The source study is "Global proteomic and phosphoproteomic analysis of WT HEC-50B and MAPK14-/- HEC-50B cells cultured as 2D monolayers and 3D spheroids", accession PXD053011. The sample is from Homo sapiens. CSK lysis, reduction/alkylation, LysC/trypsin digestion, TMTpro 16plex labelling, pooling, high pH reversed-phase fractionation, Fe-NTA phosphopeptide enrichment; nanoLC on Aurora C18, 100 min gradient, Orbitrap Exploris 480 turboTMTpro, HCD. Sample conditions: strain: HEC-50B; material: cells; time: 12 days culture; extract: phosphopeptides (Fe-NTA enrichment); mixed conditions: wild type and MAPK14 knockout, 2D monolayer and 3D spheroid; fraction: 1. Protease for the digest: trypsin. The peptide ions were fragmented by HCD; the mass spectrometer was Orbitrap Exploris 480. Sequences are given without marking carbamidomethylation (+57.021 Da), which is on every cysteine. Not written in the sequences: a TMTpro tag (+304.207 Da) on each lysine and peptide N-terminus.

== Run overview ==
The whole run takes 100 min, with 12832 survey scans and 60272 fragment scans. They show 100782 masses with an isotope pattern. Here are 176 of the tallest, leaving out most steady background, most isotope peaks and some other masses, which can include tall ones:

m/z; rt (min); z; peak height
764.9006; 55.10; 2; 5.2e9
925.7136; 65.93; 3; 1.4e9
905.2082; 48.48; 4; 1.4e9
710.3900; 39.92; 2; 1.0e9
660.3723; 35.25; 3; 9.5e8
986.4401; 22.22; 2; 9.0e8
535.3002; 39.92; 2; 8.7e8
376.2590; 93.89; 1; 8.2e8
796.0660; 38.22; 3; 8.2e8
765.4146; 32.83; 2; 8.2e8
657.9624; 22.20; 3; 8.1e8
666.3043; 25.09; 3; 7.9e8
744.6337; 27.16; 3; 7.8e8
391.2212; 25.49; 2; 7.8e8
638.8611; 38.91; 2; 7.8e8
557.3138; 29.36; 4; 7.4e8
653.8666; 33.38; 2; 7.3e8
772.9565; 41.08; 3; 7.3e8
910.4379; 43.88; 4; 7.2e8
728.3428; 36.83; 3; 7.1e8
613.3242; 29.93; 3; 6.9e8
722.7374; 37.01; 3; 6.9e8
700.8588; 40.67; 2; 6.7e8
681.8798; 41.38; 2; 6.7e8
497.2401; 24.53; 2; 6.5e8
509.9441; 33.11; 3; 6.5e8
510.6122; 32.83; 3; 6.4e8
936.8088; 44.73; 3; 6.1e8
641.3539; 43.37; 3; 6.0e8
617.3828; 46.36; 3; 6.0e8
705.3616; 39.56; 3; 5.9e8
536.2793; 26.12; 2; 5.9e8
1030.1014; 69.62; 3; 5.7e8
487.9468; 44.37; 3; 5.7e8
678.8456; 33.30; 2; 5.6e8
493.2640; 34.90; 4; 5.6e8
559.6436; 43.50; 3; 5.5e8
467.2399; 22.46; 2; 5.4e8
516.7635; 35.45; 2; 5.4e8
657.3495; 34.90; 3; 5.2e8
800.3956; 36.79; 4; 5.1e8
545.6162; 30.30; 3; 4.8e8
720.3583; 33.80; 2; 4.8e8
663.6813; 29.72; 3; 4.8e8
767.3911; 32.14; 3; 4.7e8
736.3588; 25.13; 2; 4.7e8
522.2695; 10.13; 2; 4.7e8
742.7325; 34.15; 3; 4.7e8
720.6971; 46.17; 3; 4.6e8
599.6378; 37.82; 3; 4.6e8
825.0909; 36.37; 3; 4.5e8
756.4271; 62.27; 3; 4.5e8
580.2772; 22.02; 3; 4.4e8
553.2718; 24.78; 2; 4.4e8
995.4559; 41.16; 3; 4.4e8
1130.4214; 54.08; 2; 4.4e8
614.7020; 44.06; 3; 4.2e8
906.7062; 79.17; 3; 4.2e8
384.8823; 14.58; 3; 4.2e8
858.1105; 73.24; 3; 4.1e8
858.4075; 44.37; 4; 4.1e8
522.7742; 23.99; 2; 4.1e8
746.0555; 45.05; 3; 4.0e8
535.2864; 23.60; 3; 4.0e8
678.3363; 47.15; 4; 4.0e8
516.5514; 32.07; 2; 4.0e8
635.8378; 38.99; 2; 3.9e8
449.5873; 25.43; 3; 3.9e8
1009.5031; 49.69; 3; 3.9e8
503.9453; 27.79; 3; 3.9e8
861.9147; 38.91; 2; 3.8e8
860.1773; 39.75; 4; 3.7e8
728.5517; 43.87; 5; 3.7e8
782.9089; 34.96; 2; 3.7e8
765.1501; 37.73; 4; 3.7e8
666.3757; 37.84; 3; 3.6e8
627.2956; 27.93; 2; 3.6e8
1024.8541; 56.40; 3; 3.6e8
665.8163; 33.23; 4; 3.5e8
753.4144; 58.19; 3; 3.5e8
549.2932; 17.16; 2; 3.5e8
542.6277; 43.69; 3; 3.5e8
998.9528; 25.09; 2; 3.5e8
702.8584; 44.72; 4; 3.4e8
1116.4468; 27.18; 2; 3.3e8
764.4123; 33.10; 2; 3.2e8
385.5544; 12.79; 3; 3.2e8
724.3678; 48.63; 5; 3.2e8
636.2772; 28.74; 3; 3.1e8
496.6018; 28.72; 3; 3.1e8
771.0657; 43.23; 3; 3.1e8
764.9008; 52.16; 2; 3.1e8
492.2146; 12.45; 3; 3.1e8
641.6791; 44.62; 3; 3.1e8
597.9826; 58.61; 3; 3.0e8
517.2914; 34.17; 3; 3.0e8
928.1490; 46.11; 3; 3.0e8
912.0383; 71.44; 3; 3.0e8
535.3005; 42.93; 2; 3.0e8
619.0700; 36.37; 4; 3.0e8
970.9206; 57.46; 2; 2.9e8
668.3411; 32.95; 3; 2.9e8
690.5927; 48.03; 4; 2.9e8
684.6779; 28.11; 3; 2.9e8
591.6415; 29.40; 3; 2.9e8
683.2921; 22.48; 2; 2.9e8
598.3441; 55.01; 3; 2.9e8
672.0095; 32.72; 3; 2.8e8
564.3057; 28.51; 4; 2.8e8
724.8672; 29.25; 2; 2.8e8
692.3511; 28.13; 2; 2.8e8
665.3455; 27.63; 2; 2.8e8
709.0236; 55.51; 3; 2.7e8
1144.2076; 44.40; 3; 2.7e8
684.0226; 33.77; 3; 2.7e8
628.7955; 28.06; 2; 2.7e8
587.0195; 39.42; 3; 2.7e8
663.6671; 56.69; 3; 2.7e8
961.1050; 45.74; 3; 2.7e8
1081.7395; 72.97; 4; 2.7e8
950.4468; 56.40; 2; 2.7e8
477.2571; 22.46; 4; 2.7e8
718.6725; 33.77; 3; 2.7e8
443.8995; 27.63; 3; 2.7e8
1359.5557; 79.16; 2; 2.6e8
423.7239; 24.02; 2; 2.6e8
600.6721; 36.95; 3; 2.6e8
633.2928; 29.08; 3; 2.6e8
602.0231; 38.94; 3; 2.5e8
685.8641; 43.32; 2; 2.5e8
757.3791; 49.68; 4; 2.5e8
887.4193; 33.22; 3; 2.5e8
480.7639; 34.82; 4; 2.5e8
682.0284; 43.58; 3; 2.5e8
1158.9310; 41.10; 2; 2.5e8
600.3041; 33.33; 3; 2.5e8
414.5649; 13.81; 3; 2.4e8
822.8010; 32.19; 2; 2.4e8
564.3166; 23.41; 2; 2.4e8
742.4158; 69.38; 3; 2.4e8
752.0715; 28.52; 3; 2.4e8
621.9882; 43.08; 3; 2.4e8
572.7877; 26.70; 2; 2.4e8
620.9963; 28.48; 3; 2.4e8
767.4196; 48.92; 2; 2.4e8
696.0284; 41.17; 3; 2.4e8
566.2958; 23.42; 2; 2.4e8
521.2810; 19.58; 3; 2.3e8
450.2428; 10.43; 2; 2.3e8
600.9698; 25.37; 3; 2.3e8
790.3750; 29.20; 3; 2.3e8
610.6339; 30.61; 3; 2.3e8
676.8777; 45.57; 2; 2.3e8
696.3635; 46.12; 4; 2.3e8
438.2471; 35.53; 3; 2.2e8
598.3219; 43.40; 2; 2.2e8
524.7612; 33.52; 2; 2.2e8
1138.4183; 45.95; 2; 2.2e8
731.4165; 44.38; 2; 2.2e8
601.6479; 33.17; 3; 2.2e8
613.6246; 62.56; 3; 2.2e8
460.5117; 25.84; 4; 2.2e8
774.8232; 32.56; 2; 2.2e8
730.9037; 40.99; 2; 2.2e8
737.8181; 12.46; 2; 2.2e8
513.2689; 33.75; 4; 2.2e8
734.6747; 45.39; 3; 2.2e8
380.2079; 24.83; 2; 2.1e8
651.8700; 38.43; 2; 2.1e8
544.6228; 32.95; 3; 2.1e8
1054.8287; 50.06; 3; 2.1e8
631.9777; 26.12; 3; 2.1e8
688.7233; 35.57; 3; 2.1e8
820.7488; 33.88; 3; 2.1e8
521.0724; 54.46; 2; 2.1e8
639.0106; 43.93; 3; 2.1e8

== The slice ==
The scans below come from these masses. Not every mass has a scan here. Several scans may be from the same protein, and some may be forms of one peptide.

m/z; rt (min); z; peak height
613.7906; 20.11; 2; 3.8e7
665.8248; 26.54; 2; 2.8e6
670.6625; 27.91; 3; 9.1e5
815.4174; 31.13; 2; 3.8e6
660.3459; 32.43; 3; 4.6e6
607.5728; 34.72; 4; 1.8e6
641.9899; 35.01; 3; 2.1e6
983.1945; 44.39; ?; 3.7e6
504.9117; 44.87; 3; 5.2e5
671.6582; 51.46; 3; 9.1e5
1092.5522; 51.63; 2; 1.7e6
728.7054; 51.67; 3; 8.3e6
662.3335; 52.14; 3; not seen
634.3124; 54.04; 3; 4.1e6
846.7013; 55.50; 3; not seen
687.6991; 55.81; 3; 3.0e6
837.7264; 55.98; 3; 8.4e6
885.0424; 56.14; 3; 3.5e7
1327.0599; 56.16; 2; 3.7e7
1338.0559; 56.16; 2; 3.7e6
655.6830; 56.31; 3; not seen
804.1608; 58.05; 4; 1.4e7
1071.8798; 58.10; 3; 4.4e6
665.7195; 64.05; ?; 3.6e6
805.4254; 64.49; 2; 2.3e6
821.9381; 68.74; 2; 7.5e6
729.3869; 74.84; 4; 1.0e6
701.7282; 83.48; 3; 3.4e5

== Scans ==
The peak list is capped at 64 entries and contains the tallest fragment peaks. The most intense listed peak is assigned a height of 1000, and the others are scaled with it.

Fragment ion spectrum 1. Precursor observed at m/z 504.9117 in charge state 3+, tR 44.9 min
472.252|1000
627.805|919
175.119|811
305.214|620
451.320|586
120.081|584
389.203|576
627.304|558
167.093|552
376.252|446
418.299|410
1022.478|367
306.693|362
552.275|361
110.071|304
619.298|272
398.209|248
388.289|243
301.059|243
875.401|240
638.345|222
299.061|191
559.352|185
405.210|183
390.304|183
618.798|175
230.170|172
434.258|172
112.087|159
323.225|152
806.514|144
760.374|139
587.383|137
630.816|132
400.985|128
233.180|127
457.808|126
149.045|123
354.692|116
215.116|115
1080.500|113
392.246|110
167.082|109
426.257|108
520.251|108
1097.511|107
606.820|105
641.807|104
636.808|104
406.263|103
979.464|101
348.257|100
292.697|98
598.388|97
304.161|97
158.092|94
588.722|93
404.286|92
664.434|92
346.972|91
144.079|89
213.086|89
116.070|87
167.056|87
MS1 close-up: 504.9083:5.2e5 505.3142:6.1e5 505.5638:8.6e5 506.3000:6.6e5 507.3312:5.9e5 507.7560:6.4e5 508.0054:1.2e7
Peak labels: 175.119 -> y1 +R; 304.161 -> y2 +E; 405.210 -> y3 +T; 552.275 -> y4 +F; 354.692 -> y5++ +R; 376.252 -> b1 +A; 638.345 -> b3 +FD; 158.092 -> y1-NH3; 389.203 -> y6-H3PO4++; 520.251 -> y8-H3PO4++; 348.257 -> a1; 472.252 -> precursor-H3PO4+++; 112.087 -> imm R-NH3; 120.081 -> imm F; 305.214 -> intact tag
First choice: AFDS(ph)RFTER - highly likely, 95%
Source protein: Protein HIRA (HIRA, P54198)

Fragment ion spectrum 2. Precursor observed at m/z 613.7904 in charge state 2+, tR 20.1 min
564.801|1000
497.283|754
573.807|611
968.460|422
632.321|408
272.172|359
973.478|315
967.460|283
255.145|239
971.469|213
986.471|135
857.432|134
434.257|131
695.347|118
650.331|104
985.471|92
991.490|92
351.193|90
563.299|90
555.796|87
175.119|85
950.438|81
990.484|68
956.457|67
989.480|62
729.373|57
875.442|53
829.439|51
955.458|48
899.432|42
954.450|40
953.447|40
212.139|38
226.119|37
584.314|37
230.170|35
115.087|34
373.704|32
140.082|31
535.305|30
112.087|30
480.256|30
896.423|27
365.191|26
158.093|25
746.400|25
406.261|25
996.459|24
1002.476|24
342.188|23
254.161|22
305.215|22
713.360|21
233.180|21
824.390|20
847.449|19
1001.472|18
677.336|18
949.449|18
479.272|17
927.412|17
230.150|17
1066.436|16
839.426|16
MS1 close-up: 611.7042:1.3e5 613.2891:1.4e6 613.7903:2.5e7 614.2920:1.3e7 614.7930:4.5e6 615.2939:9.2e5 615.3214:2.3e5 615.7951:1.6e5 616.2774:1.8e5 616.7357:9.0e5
Peak labels: 175.119 -> y1 +R; 272.172 -> y2 +P; 497.283 -> y4 +PQ; 434.257 -> b1 +E; 563.299 -> b2 +E; 158.093 -> y1-NH3; 254.161 -> y2-H2O; 255.145 -> y2-NH3; 479.272 -> y4-H2O; 480.256 -> y4-NH3; 695.347 -> y6-H3PO4; 632.321 -> b3-H3PO4; 729.373 -> b4-H3PO4; 857.432 -> b5-H3PO4; 406.261 -> a1; 535.305 -> a2; 564.801 -> precursor-H3PO4++; 226.119 -> int. PQ; 112.087 -> imm R-NH3; 305.215 -> intact tag
First choice: EES(ph)PQPR - almost certain, 99%
Source protein: Protein CUSTOS (CUSTOS, Q96C57)

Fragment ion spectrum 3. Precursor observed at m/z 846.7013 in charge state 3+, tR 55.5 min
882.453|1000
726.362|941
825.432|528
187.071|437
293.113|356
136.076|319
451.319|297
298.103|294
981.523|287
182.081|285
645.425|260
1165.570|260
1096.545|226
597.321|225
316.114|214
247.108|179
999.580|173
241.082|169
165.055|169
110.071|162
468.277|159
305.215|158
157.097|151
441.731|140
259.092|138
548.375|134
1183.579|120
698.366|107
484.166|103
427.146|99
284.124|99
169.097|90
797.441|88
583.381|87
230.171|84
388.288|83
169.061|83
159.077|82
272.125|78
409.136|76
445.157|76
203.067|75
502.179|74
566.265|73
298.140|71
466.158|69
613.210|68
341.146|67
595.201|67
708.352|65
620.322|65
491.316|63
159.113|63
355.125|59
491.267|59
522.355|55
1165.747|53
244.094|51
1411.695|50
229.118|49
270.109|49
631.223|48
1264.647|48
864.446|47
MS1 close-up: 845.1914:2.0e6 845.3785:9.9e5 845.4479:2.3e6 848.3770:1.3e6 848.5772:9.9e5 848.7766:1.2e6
Peak labels: 182.081 -> y1 +Y; 468.277 -> b1 +Y; 597.321 -> b2 +E; 726.362 -> b3 +E; 825.432 -> b4 +V; 882.453 -> b5 +G; 981.523 -> b6 +V; 1096.545 -> b7 +D; 1183.579 -> b8 +S; 1411.695 -> b10 +VE; 293.113 -> y2-H2O; 708.352 -> b3-H2O; 864.446 -> b5-H2O; 1165.570 -> b8-H2O; 1264.647 -> b9-H2O; 698.366 -> a3; 797.441 -> a4; 157.097 -> int. VG; 159.077 -> int. EG-CO; 169.061 -> int. EG-H2O; 187.071 -> int. EG; 203.067 -> int. DS; 229.118 -> int. EV; 241.082 -> int. EE-H2O; 244.094 -> int. GEG; 259.092 -> int. EE; 272.125 -> int. GVD; 298.103 -> int. EGE-H2O; 316.114 -> int. EGE; 445.157 -> int. EGEE; 136.076 -> imm Y; 305.215 -> intact tag
First choice: YEEVGVDSVEGEGEEEGEEY - almost certain, 99%
Source protein: Tubulin alpha-1B chain (TUBA1B, P68363) (or a close relative)

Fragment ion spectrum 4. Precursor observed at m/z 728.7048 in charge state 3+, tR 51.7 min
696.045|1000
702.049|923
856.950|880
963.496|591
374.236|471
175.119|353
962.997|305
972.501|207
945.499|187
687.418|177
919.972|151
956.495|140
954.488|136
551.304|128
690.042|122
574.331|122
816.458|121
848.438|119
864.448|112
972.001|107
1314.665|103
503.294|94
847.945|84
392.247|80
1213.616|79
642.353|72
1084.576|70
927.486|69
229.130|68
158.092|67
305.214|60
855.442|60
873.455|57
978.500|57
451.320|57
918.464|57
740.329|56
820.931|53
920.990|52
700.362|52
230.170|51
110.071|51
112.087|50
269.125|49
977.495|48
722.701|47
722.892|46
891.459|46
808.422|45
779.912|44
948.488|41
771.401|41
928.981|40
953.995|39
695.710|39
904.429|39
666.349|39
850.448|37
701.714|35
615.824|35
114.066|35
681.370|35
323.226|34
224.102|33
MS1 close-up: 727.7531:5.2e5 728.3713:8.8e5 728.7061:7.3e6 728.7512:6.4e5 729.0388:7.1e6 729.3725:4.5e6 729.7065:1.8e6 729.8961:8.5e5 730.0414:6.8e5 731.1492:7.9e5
Peak labels: 175.119 -> y1 +R; 503.294 -> y5; 574.331 -> y6 +A; 687.418 -> y7 +L; 816.458 -> y8 +E; 945.499 -> y9 +E; 551.304 -> y10++ +R; 615.824 -> y11++ +E; 666.349 -> y12++ +T; 722.892 -> y13++ +L; 779.912 -> y14++ +N; 808.422 -> y15++ +G; 856.950 -> y16++ +P; 740.329 -> b4; 158.092 -> y1-NH3; 229.130 -> y2-NH3; 927.486 -> y9-H2O; 1084.576 -> y10-NH3; 1213.616 -> y11-NH3; 1314.665 -> y12-NH3; 771.401 -> y14-NH3++; 847.945 -> y16-H2O++; 848.438 -> y16-NH3++; 642.353 -> b4-H3PO4; 700.362 -> b10-H3PO4++; 820.931 -> b13-H3PO4++; 864.448 -> b14-H3PO4++; 904.429 -> b14-H2O++; 920.990 -> b15-H3PO4++; 696.045 -> precursor-H3PO4+++; 722.701 -> precursor-H2O+++; 269.125 -> int. PGN; 112.087 -> imm R-NH3; 305.214 -> intact tag
First choice: S(ph)PGNLTEREELAGSLAR - almost certain, 99%
Source protein: Sharpin (SHARPIN, Q9H0F6)

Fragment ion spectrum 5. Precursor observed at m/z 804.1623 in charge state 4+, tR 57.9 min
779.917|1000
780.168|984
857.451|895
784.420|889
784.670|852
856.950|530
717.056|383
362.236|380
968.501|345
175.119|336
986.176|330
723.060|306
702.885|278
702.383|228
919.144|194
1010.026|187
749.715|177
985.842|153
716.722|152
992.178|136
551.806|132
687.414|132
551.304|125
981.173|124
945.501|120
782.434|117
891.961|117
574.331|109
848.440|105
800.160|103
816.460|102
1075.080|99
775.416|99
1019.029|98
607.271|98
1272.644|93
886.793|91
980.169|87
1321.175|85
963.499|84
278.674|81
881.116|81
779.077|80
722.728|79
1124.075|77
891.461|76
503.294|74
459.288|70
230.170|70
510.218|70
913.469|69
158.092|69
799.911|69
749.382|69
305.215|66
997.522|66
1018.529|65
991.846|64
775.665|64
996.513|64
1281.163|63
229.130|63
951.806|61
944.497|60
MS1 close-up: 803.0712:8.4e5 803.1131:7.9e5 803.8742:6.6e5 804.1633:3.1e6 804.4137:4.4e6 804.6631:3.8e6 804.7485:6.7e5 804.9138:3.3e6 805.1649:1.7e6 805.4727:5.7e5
Against scan 4, this peptide measures about 1029.53 Da heavier. The peaks in common include that scan's y5, y6, y7, y8, y9, y10++, y14++ and y16++.
Peak labels: 175.119 -> y1 +R; 503.294 -> y5; 574.331 -> y6 +A; 687.414 -> y7 +L; 816.460 -> y8 +E; 945.501 -> y9 +E; 551.304 -> y10++ +R; 779.917 -> y14++; 856.950 -> y16++ +PG; 749.382 -> y20+++; 362.236 -> b1 +G; 459.288 -> b2 +P; 782.434 -> b5 +PPE; 968.501 -> b7 +AD; 158.092 -> y1-NH3; 229.130 -> y2-NH3; 848.440 -> y16-NH3++; 891.461 -> y17-H3PO4++; 702.383 -> b11-H3PO4++; 510.218 -> int. PPEAD; 607.271 -> int. PPPEAD; 305.215 -> intact tag; 551.806 -> y10++ isotope; 702.885 -> b11-H3PO4++ isotope; 749.715 -> y20+++ isotope; 857.451 -> y16++ isotope; 891.961 -> y17-H3PO4++ isotope
First choice: GPPPEADLPRS(ph)PGNLTEREELAGSLAR - almost certain, 99%
Source protein: Sharpin (SHARPIN, Q9H0F6)

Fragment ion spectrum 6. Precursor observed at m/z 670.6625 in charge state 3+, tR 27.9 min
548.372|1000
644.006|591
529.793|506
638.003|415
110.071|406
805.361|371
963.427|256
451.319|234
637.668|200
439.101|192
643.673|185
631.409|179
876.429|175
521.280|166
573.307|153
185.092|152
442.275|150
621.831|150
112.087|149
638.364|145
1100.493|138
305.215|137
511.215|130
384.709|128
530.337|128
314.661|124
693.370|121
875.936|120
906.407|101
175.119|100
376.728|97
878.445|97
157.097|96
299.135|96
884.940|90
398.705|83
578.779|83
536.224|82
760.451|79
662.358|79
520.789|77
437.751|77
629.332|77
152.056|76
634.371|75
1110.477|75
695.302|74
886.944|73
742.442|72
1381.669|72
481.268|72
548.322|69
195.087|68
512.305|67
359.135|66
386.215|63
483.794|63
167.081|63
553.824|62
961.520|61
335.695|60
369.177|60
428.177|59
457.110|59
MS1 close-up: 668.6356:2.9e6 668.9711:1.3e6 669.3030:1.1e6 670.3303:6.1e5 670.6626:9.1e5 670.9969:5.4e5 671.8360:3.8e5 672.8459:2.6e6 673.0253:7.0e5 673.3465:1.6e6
Peak labels: 175.119 -> y1 +R; 536.224 -> y5; 805.361 -> y8 +PTA; 906.407 -> y9 +T; 963.427 -> y10 +G; 1100.493 -> y11 +H; 1381.669 -> y14 +PAL; 314.661 -> b2++ +RS(ph); 398.705 -> b4++ +PA; 530.337 -> b2-H3PO4; 553.824 -> b8-H3PO4++; 637.668 -> precursor-H3PO4+++; 110.071 -> imm H; 112.087 -> imm R-NH3; 305.215 -> intact tag; 638.003 -> precursor-H3PO4+++ isotope
First choice: RS(ph)PALHGTPTAGCGSR via the M+1 peak - almost certain, 99%
Source protein: Structure-specific endonuclease subunit SLX4 (SLX4, Q8IY92)

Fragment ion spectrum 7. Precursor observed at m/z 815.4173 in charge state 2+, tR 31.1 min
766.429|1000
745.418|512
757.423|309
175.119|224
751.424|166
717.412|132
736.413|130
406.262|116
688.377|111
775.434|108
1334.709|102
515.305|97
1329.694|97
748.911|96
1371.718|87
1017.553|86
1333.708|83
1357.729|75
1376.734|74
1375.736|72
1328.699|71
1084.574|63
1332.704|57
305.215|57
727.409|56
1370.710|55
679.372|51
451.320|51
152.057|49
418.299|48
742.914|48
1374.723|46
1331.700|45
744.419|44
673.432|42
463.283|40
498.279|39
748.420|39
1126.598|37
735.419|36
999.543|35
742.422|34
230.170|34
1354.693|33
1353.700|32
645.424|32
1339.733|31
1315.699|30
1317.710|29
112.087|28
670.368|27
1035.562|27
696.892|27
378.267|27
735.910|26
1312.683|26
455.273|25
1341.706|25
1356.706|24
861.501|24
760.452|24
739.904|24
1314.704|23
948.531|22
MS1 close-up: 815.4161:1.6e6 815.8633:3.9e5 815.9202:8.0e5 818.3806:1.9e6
Peak labels: 175.119 -> y1 +R; 515.305 -> y4 +PSR; 406.262 -> b1 +T; 463.283 -> b2 +G; 760.452 -> b5 +PLS; 861.501 -> b6 +T; 948.531 -> b7 +S; 498.279 -> y4-NH3; 1126.598 -> y11-H3PO4; 1017.553 -> b8-H3PO4; 1357.729 -> b11-H3PO4; 679.372 -> b11-H3PO4++; 378.267 -> a1; 766.429 -> precursor-H3PO4++; 112.087 -> imm R-NH3; 305.215 -> intact tag
First choice: TGPLSTSS(ph)PSRR - highly likely, 95%
Source protein: Structure-specific endonuclease subunit SLX4 (SLX4, Q8IY92)

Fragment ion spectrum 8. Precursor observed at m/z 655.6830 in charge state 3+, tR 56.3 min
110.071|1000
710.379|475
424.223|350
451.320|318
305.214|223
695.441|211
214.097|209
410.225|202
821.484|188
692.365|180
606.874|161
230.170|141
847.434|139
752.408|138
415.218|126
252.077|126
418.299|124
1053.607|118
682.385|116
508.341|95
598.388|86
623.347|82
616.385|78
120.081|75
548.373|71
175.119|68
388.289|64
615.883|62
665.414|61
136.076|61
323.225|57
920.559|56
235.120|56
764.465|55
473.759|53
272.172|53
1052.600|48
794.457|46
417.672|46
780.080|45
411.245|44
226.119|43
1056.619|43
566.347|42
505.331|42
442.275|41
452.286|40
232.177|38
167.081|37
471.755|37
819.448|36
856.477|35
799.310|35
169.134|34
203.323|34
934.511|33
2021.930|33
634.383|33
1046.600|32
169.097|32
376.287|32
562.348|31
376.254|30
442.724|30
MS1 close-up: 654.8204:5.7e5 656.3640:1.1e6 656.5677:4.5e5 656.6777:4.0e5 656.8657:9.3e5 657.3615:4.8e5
Peak labels: 451.320 -> y1 +K; 598.388 -> y2 +F; 695.441 -> y3 +P; 452.286 -> b1 +F; 623.347 -> b3 +NG; 710.379 -> b4 +S; 847.434 -> b5 +H; 424.223 -> b5++; 473.759 -> b6++ +V; 764.465 -> y4-H3PO4; 821.484 -> y5-H3PO4; 411.245 -> y5-H3PO4++; 920.559 -> y6-H3PO4; 692.365 -> b4-H2O; 415.218 -> b5-H2O++; 682.385 -> a4; 819.448 -> a5; 110.071 -> imm H; 120.081 -> imm F; 305.214 -> intact tag
First choice: FNGSHVVGS(ph)PFK via the M+1 peak - almost certain, 99%
Source protein: Filamin-B (FLNB, O75369)

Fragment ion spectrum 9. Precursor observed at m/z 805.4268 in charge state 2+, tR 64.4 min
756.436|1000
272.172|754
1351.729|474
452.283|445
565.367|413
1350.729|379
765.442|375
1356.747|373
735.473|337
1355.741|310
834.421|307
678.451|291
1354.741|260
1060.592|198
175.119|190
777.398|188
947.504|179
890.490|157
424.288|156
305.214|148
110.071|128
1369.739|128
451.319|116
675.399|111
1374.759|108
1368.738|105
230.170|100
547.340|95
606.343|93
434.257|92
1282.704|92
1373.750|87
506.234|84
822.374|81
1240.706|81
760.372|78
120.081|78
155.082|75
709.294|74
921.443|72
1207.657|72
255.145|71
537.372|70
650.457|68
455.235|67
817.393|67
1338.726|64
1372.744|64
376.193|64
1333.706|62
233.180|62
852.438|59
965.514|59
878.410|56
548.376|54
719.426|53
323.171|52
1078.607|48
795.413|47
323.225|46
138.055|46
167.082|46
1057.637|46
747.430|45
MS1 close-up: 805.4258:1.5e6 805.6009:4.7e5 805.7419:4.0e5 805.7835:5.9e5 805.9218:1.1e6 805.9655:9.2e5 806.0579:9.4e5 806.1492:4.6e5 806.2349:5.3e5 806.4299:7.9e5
Peak labels: 175.119 -> y1 +R; 272.172 -> y2 +P; 452.283 -> b1 +F; 565.367 -> b2 +L; 678.451 -> b3 +L; 735.473 -> b4 +G; 1057.637 -> b7 +PPQ; 255.145 -> y2-NH3; 455.235 -> y5-H3PO4; 777.398 -> y8-H3PO4; 834.421 -> y9-H3PO4; 947.504 -> y10-H3PO4; 1060.592 -> y11-H3PO4; 1240.706 -> b10-H3PO4; 424.288 -> a1; 537.372 -> a2; 650.457 -> a3; 756.436 -> precursor-H3PO4++; 155.082 -> int. GP; 323.171 -> int. PPQ; 120.081 -> imm F; 305.214 -> intact tag
First choice: FLLGPPQGGS(ph)PR - almost certain, 99%
Source protein: Structure-specific endonuclease subunit SLX4 (SLX4, Q8IY92)

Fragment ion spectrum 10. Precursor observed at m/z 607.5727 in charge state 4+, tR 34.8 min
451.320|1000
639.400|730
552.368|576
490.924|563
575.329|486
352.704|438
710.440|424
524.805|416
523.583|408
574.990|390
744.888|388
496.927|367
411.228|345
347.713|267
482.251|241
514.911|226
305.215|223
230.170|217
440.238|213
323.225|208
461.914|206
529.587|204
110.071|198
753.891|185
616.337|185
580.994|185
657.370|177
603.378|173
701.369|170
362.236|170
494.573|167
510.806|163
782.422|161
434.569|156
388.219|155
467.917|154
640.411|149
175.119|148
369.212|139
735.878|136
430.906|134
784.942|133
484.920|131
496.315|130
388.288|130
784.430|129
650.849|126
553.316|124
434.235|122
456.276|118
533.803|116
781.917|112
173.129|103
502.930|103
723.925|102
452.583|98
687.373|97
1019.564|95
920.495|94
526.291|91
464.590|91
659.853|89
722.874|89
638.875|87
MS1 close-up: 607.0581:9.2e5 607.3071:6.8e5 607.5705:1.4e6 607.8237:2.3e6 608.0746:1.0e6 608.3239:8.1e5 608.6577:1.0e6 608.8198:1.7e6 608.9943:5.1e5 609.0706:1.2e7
Peak labels: no assignments
First choice: no confident match

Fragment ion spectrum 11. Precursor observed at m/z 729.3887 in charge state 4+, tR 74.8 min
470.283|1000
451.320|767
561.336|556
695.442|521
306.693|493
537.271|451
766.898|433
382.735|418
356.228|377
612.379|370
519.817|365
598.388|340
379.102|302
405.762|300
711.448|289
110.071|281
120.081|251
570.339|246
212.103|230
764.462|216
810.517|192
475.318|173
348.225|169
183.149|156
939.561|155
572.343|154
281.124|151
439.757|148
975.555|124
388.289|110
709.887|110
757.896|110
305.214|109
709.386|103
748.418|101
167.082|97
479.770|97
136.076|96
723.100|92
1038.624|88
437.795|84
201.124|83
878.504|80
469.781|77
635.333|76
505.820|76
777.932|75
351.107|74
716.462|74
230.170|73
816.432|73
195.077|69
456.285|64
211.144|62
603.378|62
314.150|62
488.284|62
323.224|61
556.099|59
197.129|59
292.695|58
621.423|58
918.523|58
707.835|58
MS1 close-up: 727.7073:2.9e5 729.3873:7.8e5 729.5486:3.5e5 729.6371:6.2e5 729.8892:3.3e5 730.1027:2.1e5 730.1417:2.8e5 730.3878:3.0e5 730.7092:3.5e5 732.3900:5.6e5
Peak labels: 451.320 -> y1 +K; 598.388 -> y2 +F; 695.442 -> y3 +P; 348.225 -> y3++; 537.271 -> y6++ +PNS(ph); 475.318 -> b2 +GL; 612.379 -> b3 +H; 306.693 -> b3++; 711.448 -> b4 +V; 356.228 -> b4++; 810.517 -> b5 +V; 405.762 -> b5++; 939.561 -> b6 +E; 470.283 -> b6++; 1038.624 -> b7 +V; 519.817 -> b7++; 570.339 -> b8++ +T; 709.386 -> b10++ +YD; 766.898 -> b11++ +D; 816.432 -> b12++ +V; 764.462 -> y4-H3PO4; 382.735 -> y4-H3PO4++; 878.504 -> y5-H3PO4; 439.757 -> y5-H3PO4++; 975.555 -> y6-H3PO4; 488.284 -> y6-H3PO4++; 561.336 -> b8-H2O++; 757.896 -> b11-H2O++; 183.149 -> int. PI-CO; 197.129 -> int. VP; 201.124 -> int. VT; 211.144 -> int. PI; 212.103 -> int. PN; 379.102 -> int. PNS(ph); 110.071 -> imm H; 120.081 -> imm F; 136.076 -> imm Y; 305.214 -> intact tag; 709.887 -> b10++ isotope
First choice: GLHVVEVTYDDVPIPNS(ph)PFK - almost certain, 99%
Source protein: Filamin-B (FLNB, O75369)

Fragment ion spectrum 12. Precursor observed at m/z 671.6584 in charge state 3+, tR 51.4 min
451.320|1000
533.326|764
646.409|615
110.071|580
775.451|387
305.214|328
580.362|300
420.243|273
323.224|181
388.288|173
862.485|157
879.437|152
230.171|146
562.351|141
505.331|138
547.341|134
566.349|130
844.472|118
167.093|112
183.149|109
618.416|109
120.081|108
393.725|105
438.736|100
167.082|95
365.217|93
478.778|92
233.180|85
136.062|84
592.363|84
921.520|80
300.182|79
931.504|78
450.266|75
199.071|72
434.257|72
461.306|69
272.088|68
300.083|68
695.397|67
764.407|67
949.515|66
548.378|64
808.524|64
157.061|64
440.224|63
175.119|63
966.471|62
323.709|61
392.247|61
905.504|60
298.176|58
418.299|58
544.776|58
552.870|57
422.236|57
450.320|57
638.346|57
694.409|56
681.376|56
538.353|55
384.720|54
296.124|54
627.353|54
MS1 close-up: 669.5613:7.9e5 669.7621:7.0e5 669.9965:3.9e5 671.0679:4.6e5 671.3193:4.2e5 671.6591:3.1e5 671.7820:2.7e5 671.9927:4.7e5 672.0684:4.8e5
Peak labels: 451.320 -> y1 +K; 580.362 -> y2 +E; 420.243 -> b1 +D; 533.326 -> b2 +L; 646.409 -> b3 +L; 775.451 -> b4 +E; 862.485 -> b5 +S; 949.515 -> b6 +S; 562.351 -> y2-H2O; 764.407 -> y4-H3PO4; 879.437 -> y5-H3PO4; 440.224 -> y5-H3PO4++; 966.471 -> y6-H3PO4; 844.472 -> b5-H2O; 931.504 -> b6-H2O; 392.247 -> a1; 505.331 -> a2; 618.416 -> a3; 921.520 -> a6; 305.214 -> intact tag
First choice: DLLESSSDS(ph)DEK - highly likely, 95%
Source protein: Protein HIRA (HIRA, P54198)

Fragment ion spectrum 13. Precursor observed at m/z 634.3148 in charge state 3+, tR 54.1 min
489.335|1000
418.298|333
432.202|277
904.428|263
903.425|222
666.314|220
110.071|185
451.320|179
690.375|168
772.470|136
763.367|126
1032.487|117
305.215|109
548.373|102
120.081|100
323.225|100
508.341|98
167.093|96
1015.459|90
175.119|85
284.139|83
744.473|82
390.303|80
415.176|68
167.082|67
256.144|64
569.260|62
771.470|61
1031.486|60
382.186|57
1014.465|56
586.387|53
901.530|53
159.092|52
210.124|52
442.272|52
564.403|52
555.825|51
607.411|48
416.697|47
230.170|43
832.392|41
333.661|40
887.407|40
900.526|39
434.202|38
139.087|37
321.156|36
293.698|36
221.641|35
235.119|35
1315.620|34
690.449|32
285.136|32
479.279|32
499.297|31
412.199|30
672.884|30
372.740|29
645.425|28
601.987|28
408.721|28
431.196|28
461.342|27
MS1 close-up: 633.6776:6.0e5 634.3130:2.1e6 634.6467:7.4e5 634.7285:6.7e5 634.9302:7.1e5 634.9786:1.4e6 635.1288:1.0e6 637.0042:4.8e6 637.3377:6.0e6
Peak labels: 175.119 -> y1 +R; 432.202 -> y3 +PC; 569.260 -> y4 +H; 285.136 -> y4++; 666.314 -> y5 +P; 333.661 -> y5++; 763.367 -> y6 +P; 382.186 -> y6++; 418.298 -> b1 +L; 489.335 -> b2 +A; 586.387 -> b3 +P; 772.470 -> b4 +W; 900.526 -> b5 +Q; 415.176 -> y3-NH3; 832.392 -> y7-H3PO4; 416.697 -> y7-H3PO4++; 903.425 -> y8-H3PO4; 1031.486 -> y9-H3PO4; 390.303 -> a1; 461.342 -> a2; 744.473 -> a4; 235.119 -> int. PH; 256.144 -> int. PW-CO; 284.139 -> int. PW; 412.199 -> int. PWQ; 110.071 -> imm H; 159.092 -> imm W; 305.215 -> intact tag
First choice: LAPWQAS(ph)PPHPCR - almost certain, 99%
Source protein: Structure-specific endonuclease subunit SLX4 (SLX4, Q8IY92)

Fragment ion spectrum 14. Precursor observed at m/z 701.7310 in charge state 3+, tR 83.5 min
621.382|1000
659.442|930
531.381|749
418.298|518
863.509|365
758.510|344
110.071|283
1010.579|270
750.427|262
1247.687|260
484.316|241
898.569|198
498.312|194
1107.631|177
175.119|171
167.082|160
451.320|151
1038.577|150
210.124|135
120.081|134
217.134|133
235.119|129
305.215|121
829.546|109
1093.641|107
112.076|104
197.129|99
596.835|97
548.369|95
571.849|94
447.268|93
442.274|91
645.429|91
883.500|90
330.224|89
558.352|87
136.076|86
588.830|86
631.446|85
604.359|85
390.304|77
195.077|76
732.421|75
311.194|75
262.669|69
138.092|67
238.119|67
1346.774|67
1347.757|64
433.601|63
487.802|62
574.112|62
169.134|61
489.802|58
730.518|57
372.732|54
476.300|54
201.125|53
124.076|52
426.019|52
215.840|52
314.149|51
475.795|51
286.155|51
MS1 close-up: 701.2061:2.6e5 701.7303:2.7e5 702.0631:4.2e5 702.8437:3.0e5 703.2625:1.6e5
Peak labels: 175.119 -> y1 +R; 262.669 -> y4++ +HLV; 621.382 -> y5 +P; 311.194 -> y5++; 750.427 -> y6 +E; 863.509 -> y7 +L; 1010.579 -> y8 +F; 1107.631 -> y9 +P; 418.298 -> b1 +L; 531.381 -> b2 +L; 659.442 -> b3 +Q; 758.510 -> b4 +V; 829.546 -> b5 +A; 604.359 -> y5-NH3; 732.421 -> y6-H2O; 588.830 -> y10-H3PO4++; 1247.687 -> y11-H3PO4; 898.569 -> b6-H3PO4; 390.304 -> a1; 631.446 -> a3; 730.518 -> a4; 235.119 -> int. PH; 447.268 -> int. PHLV; 110.071 -> imm H; 120.081 -> imm F; 305.215 -> intact tag
First choice: LLQVAS(ph)PFLEPHLVR - almost certain, 99%
Source protein: Nuclear pore complex protein Nup155 (NUP155, O75694)

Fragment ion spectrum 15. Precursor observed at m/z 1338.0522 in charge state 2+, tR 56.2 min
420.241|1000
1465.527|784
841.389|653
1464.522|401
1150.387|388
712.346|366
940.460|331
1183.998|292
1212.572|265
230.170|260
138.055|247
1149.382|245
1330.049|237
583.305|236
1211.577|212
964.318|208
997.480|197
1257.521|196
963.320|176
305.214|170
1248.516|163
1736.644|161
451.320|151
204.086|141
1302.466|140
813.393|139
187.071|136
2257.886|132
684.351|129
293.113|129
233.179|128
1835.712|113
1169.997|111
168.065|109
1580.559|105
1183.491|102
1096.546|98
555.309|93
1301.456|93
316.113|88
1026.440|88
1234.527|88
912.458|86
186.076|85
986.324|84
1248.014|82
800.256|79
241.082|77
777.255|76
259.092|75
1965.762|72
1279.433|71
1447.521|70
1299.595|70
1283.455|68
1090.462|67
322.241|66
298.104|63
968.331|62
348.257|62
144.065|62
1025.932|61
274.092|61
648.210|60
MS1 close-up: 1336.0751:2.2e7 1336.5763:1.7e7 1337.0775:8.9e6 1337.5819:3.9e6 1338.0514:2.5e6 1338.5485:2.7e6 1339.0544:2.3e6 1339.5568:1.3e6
Peak labels: 648.210 -> y5; 777.255 -> y6 +E; 963.320 -> y8 +GE; 1149.382 -> y10 +GE; 1464.522 -> y13 +SVE; 420.241 -> b1 +D; 583.305 -> b2 +Y; 712.346 -> b3 +E; 841.389 -> b4 +E; 940.460 -> b5 +V; 997.480 -> b6 +G; 1096.546 -> b7 +V; 1211.577 -> b8 +D; 293.113 -> y2-H2O; 555.309 -> a2; 684.351 -> a3; 813.393 -> a4; 912.458 -> a5; 298.104 -> int. EGE-H2O; 316.113 -> int. EGE; 305.214 -> intact tag; 964.318 -> y8 isotope; 1212.572 -> b8 isotope
First choice: DYEEVGVDSVEGEGEEEGEEY plus a sodium ion in place of a proton (+21.982 Da), site not determined - highly likely, 90%
Source protein: Tubulin alpha-1B chain (TUBA1B, P68363) (or a close relative)

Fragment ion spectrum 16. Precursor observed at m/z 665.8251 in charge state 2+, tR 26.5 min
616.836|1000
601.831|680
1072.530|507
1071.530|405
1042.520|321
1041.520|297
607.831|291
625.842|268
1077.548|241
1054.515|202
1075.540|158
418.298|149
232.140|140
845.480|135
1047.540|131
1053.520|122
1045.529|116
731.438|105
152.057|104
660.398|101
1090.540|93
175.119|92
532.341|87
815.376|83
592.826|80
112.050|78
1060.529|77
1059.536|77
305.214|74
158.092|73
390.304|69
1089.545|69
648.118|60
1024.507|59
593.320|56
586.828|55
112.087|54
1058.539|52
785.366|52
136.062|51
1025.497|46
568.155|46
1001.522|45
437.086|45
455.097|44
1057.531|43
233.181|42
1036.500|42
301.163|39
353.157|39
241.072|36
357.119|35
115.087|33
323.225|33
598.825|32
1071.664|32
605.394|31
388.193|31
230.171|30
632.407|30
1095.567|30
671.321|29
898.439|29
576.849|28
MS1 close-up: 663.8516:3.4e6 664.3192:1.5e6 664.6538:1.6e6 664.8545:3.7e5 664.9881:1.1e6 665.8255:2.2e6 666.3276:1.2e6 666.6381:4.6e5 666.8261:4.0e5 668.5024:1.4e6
Peak labels: 175.119 -> y1 +R; 232.140 -> y2 +G; 418.298 -> b1 +L; 532.341 -> b2 +N; 660.398 -> b3 +Q; 731.438 -> b4 +A; 845.480 -> b5 +N; 158.092 -> y1-NH3; 301.163 -> y3-H3PO4; 388.193 -> y4-H3PO4; 815.376 -> y8-H3PO4; 390.304 -> a1; 632.407 -> a3; 616.836 -> precursor-H3PO4++; 112.087 -> imm R-NH3; 305.214 -> intact tag
First choice: LNQANSS(ph)GR - highly likely, 90% or LNQANS(ph)SGR - less likely, 5%
Positional isomers that this scan does not fully resolve.
Source protein: Centrosomal protein of 41 kDa (CEP41, Q9BYV8)

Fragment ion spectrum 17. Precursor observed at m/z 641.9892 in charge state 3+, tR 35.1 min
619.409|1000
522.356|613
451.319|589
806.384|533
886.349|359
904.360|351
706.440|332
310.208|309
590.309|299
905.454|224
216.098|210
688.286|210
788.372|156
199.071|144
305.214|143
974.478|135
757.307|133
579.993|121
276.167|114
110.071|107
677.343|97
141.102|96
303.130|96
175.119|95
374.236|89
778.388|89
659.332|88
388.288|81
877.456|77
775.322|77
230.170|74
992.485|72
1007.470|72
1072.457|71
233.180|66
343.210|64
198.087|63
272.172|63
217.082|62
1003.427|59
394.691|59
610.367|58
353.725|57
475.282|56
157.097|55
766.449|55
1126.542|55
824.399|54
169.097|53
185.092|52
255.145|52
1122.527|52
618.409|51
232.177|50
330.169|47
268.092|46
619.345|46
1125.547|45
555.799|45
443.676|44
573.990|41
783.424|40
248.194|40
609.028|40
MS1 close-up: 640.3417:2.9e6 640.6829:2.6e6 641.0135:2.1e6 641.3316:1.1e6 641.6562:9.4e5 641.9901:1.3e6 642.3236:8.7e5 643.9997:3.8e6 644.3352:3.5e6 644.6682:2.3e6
Peak labels: 451.319 -> y1 +K; 522.356 -> y2 +A; 619.409 -> y3 +P; 310.208 -> y3++; 706.440 -> y4 +S; 353.725 -> y4++; 688.286 -> b3 +S(ph)TD; 775.322 -> b4 +S; 904.360 -> b5 +E; 1003.427 -> b6 +V; 475.282 -> b2-H3PO4; 590.309 -> b3-H3PO4; 677.343 -> b4-H3PO4; 757.307 -> b4-H2O; 806.384 -> b5-H3PO4; 886.349 -> b5-H2O; 905.454 -> b6-H3PO4; 992.485 -> b7-H3PO4; 1072.457 -> b7-H2O; 141.102 -> int. PA-CO; 157.097 -> int. SP-CO; 169.097 -> int. PA; 185.092 -> int. SP; 198.087 -> int. SQ-H2O; 199.071 -> int. TD-H2O; 216.098 -> int. SQ; 217.082 -> int. TD; 303.130 -> int. SQS; 305.214 -> intact tag
First choice: S(ph)TDSEVSQSPAK - more likely than not, 75% or ST(ph)DSEVSQSPAK - less likely, 25%
Positional isomers that this scan does not fully resolve.
Source protein: CCR4-NOT transcription complex subunit 3 (CNOT3, O75175)

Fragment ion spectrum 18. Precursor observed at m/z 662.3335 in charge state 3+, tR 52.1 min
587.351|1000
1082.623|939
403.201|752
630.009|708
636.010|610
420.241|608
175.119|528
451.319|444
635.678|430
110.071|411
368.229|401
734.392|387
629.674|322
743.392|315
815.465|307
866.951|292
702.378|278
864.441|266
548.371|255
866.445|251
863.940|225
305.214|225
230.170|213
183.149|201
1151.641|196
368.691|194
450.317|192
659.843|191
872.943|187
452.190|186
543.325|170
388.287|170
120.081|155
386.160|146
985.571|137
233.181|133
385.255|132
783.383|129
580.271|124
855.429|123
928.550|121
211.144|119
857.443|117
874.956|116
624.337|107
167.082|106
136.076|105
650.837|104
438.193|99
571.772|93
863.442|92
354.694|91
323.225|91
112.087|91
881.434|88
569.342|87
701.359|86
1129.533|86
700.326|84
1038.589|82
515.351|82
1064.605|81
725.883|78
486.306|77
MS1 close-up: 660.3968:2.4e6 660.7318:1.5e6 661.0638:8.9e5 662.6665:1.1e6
Peak labels: 175.119 -> y1 +R; 385.255 -> y3 +PI; 486.306 -> y4 +T; 587.351 -> y5 +T; 702.378 -> y6 +D; 815.465 -> y7 +L; 928.550 -> y8 +L; 985.571 -> y9 +G; 1082.623 -> y10 +P; 783.383 -> y13++ +CRS(ph); 420.241 -> b1 +D; 580.271 -> b2 +C; 368.691 -> b3++ +R; 452.190 -> b4++ +S(ph); 368.229 -> y3-NH3; 569.342 -> y5-H2O; 1064.605 -> y10-H2O; 1151.641 -> y11-H3PO4; 734.392 -> y13-H3PO4++; 403.201 -> b4-H3PO4++; 650.837 -> b9-H3PO4++; 701.359 -> b10-H3PO4++; 629.674 -> precursor-H3PO4+++; 183.149 -> int. PI-CO; 211.144 -> int. PI; 112.087 -> imm R-NH3; 305.214 -> intact tag; 630.009 -> precursor-H3PO4+++ isotope
First choice: DCRS(ph)PGLLDTTPIR - almost certain, 99%
Source protein: Structure-specific endonuclease subunit SLX4 (SLX4, Q8IY92)

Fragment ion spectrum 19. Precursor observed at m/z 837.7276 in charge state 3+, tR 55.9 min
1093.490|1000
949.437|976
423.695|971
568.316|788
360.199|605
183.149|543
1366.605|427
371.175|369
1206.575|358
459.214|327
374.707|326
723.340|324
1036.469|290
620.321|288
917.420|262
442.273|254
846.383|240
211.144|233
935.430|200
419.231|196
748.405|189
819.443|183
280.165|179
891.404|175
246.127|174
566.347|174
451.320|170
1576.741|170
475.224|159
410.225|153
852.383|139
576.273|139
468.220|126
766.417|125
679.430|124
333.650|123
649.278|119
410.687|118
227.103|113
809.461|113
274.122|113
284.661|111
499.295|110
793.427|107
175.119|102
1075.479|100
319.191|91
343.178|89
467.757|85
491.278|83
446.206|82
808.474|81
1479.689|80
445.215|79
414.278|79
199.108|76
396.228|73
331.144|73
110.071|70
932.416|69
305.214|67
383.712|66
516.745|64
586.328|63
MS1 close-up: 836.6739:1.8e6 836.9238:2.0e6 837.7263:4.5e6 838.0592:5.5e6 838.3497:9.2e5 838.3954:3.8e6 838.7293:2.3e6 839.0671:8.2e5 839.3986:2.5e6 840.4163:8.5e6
Peak labels: 175.119 -> y1 +R; 360.199 -> y3 +QG; 475.224 -> y4 +D; 576.273 -> y5 +T; 723.340 -> y6 +F; 852.383 -> y7 +E; 949.437 -> y8 +P; 1036.469 -> y9 +S; 1093.490 -> y10 +G; 1206.575 -> y11 +L; 1366.605 -> y12 +C; 1479.689 -> y13 +I; 1576.741 -> y14 +P; 442.273 -> b1 +H; 499.295 -> b2 +G; 333.650 -> b3++ +S(ph); 935.430 -> b6 +PTA; 468.220 -> b6++; 516.745 -> b7++ +P; 932.416 -> y8-NH3; 1075.479 -> y10-H2O; 568.316 -> b3-H3PO4; 284.661 -> b3-H3PO4++; 766.417 -> b5-H3PO4; 846.383 -> b5-H2O; 383.712 -> b5-H3PO4++; 423.695 -> b5-H2O++; 917.420 -> b6-H2O; 419.231 -> b6-H3PO4++; 459.214 -> b6-H2O++; 467.757 -> b7-H3PO4++; 414.278 -> a1; 183.149 -> int. PI-CO; 199.108 -> int. PT; 211.144 -> int. PI; 227.103 -> int. PE; 246.127 -> int. IC-CO; 274.122 -> int. IC; 331.144 -> int. CLG; 371.175 -> int. PIC; 110.071 -> imm H; 305.214 -> intact tag
First choice: HGS(ph)PTAPICLGSPEFTDQGR - almost certain, 99%
Source protein: Pleckstrin homology domain-containing family A member 7 (PLEKHA7, Q6IQ23)

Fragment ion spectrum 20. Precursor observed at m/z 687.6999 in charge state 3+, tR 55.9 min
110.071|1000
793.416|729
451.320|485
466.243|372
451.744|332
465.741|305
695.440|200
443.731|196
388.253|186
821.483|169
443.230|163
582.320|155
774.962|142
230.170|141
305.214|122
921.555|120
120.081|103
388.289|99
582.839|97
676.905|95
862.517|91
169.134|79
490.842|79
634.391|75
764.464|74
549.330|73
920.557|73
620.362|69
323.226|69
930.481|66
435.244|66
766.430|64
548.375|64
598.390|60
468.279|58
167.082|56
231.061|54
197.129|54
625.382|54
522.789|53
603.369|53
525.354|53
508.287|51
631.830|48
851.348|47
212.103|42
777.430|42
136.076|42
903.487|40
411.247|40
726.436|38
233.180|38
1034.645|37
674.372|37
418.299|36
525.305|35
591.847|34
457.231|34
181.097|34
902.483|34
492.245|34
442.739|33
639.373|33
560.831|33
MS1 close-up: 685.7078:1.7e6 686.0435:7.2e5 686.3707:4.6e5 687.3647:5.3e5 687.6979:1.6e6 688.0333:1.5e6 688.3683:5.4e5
Peak labels: 451.320 -> y1 +K; 598.390 -> y2 +F; 695.440 -> y3 +P; 468.279 -> b1 +Y; 582.320 -> b3 +GG; 793.416 -> b5 +PN; 930.481 -> b6 +H; 465.741 -> b6++; 764.464 -> y4-H3PO4; 821.483 -> y5-H3PO4; 411.247 -> y5-H3PO4++; 920.557 -> y6-H3PO4; 457.231 -> b6-NH3++; 902.483 -> a6; 212.103 -> int. PN; 110.071 -> imm H; 120.081 -> imm F; 136.076 -> imm Y; 305.214 -> intact tag
First choice: YGGPNHIVGS(ph)PFK - almost certain, 99%
Source protein: Filamin-B (FLNB, O75369)

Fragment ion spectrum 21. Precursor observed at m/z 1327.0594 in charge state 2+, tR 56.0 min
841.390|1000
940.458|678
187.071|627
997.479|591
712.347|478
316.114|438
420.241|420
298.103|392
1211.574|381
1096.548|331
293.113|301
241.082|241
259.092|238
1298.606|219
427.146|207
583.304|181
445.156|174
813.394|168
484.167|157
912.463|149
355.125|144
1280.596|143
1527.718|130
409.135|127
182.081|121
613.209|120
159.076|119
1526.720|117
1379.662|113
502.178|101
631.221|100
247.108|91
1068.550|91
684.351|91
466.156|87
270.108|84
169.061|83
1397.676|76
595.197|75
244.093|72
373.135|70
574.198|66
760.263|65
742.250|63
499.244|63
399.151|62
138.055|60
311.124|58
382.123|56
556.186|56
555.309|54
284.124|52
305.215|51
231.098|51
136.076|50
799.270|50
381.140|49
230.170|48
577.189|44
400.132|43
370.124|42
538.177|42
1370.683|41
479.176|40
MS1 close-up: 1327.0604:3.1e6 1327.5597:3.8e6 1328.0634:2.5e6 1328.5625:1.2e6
Relative to scan 15, this peptide measures about 21.99 Da lighter. Shared peaks include that scan's b1, b2, b3, b4, b5, b6, b7 and b8.
Peak labels: 182.081 -> y1 +Y; 311.124 -> y2 +E; 420.241 -> b1 +D; 583.304 -> b2 +Y; 712.347 -> b3 +E; 841.390 -> b4 +E; 940.458 -> b5 +V; 997.479 -> b6 +G; 1096.548 -> b7 +V; 1211.574 -> b8 +D; 1298.606 -> b9 +S; 1397.676 -> b10 +V; 1526.720 -> b11 +E; 293.113 -> y2-H2O; 479.176 -> y4-H2O; 1280.596 -> b9-H2O; 1379.662 -> b10-H2O; 555.309 -> a2; 684.351 -> a3; 813.394 -> a4; 912.463 -> a5; 1068.550 -> a7; 159.076 -> int. EG-CO; 169.061 -> int. EG-H2O; 187.071 -> int. EG; 231.098 -> int. EE-CO; 241.082 -> int. EE-H2O; 244.093 -> int. GEG; 259.092 -> int. EE; 298.103 -> int. EGE-H2O; 316.114 -> int. EGE; 373.135 -> int. EGEG; 445.156 -> int. EGEE; 136.076 -> imm Y; 305.215 -> intact tag; 1527.718 -> b11 isotope
First choice: DYEEVGVDSVEGEGEEEGEEY - almost certain, 99%
Source protein: Tubulin alpha-1B chain (TUBA1B, P68363) (or a close relative)

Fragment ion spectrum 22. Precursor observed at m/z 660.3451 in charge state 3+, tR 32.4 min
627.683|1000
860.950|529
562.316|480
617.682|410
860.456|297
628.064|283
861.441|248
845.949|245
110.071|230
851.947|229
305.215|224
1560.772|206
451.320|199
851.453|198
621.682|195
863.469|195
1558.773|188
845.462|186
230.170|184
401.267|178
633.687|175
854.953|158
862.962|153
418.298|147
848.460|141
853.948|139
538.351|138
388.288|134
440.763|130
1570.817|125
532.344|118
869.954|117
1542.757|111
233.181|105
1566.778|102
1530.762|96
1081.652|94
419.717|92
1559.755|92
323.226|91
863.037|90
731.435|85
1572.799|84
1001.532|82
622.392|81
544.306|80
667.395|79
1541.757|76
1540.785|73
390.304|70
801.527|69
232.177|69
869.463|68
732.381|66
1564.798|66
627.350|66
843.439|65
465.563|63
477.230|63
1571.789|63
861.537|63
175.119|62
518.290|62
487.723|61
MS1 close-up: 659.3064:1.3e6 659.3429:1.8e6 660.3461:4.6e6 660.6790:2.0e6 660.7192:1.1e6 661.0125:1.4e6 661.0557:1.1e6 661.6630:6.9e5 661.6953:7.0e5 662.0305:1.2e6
Against scan 16, this peptide measures about 648.38 Da heavier. The peaks in common include scan 16's b1, b2 and b4.
Peak labels: 451.320 -> y1 +K; 538.351 -> y2 +S; 667.395 -> y3 +E; 440.763 -> y5++ +GR; 418.298 -> b1 +L; 532.344 -> b2 +N; 731.435 -> b4 +QA; 732.381 -> y11-H3PO4++; 1001.532 -> b7-H3PO4; 390.304 -> a1; 627.683 -> precursor-H3PO4+++; 305.215 -> intact tag
First choice: LNQANSS(ph)GRESK - more likely than not, 65% or LNQANS(ph)SGRESK - less likely, 35%
Positional isomers that this scan does not fully resolve.
Source protein: Centrosomal protein of 41 kDa (CEP41, Q9BYV8)

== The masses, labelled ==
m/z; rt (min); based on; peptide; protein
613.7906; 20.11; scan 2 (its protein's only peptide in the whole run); EES(ph)PQPR; CUSTOS (rests on one peptide)
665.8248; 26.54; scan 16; LNQANSS(ph)GR (site uncertain); CEP41
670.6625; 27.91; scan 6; RS(ph)PALHGTPTAGCGSR via the M+1 peak; SLX4
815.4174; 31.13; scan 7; TGPLSTSS(ph)PSRR; SLX4
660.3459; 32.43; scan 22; LNQANSS(ph)GRESK (site uncertain); CEP41
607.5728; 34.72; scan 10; unlabelled; -
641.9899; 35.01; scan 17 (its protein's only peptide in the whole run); S(ph)TDSEVSQSPAK (site uncertain); CNOT3 (rests on one peptide)
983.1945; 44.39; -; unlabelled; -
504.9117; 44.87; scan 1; AFDS(ph)RFTER; HIRA
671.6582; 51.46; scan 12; DLLESSSDS(ph)DEK; HIRA
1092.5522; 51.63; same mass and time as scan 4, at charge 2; S(ph)PGNLTEREELAGSLAR; SHARPIN
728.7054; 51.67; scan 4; S(ph)PGNLTEREELAGSLAR; SHARPIN
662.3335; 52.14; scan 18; DCRS(ph)PGLLDTTPIR; SLX4
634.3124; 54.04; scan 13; LAPWQAS(ph)PPHPCR; SLX4
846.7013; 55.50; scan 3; YEEVGVDSVEGEGEEEGEEY; TUBA1B (or a close relative)
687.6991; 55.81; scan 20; YGGPNHIVGS(ph)PFK; FLNB
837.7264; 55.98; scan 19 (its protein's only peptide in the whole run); HGS(ph)PTAPICLGSPEFTDQGR; PLEKHA7 (rests on one peptide)
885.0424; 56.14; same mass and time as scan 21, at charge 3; DYEEVGVDSVEGEGEEEGEEY; TUBA1B (or a close relative)
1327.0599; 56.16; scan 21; DYEEVGVDSVEGEGEEEGEEY; TUBA1B (or a close relative)
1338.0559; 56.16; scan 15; DYEEVGVDSVEGEGEEEGEEY and a sodium ion in place of a proton (+21.982 Da), position not fixed by the fragments; TUBA1B (or a close relative)
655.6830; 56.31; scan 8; FNGSHVVGS(ph)PFK via the M+1 peak; FLNB
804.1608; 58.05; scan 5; GPPPEADLPRS(ph)PGNLTEREELAGSLAR; SHARPIN
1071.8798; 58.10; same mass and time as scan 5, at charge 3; GPPPEADLPRS(ph)PGNLTEREELAGSLAR; SHARPIN
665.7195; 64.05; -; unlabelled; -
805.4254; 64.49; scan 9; FLLGPPQGGS(ph)PR; SLX4
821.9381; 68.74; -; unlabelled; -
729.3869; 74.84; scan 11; GLHVVEVTYDDVPIPNS(ph)PFK; FLNB
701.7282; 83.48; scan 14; LLQVAS(ph)PFLEPHLVR; NUP155

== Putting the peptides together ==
- Scans 1 and 12: 2 peptides of Protein HIRA (HIRA, P54198). These scans cover residues 564-572 and 606-617 of its 1017 residues.
- Scans 3, 15 and 21: 2 peptides of Tubulin alpha-1B chain (TUBA1B, P68363). These scans cover residues 431-451 of its 451 residues. Each could also come from a close relative.
- Scans 4 and 5: 2 peptides of Sharpin (SHARPIN, Q9H0F6). These scans cover residues 155-181 of its 387 residues.
- Scans 6, 7, 9, 13 and 18: 5 peptides of Structure-specific endonuclease subunit SLX4 (SLX4, Q8IY92). These scans cover residues 583-598, 1022-1046, 1446-1457 and 1466-1479 of its 1834 residues.
- Scans 8, 11 and 20: 3 peptides of Filamin-B (FLNB, O75369). These scans cover residues 1300-1319, 2361-2372 and 2456-2468 of its 2602 residues.
- Scans 16 and 22: 2 peptides of Centrosomal protein of 41 kDa (CEP41, Q9BYV8). These scans cover residues 327-338 of its 373 residues.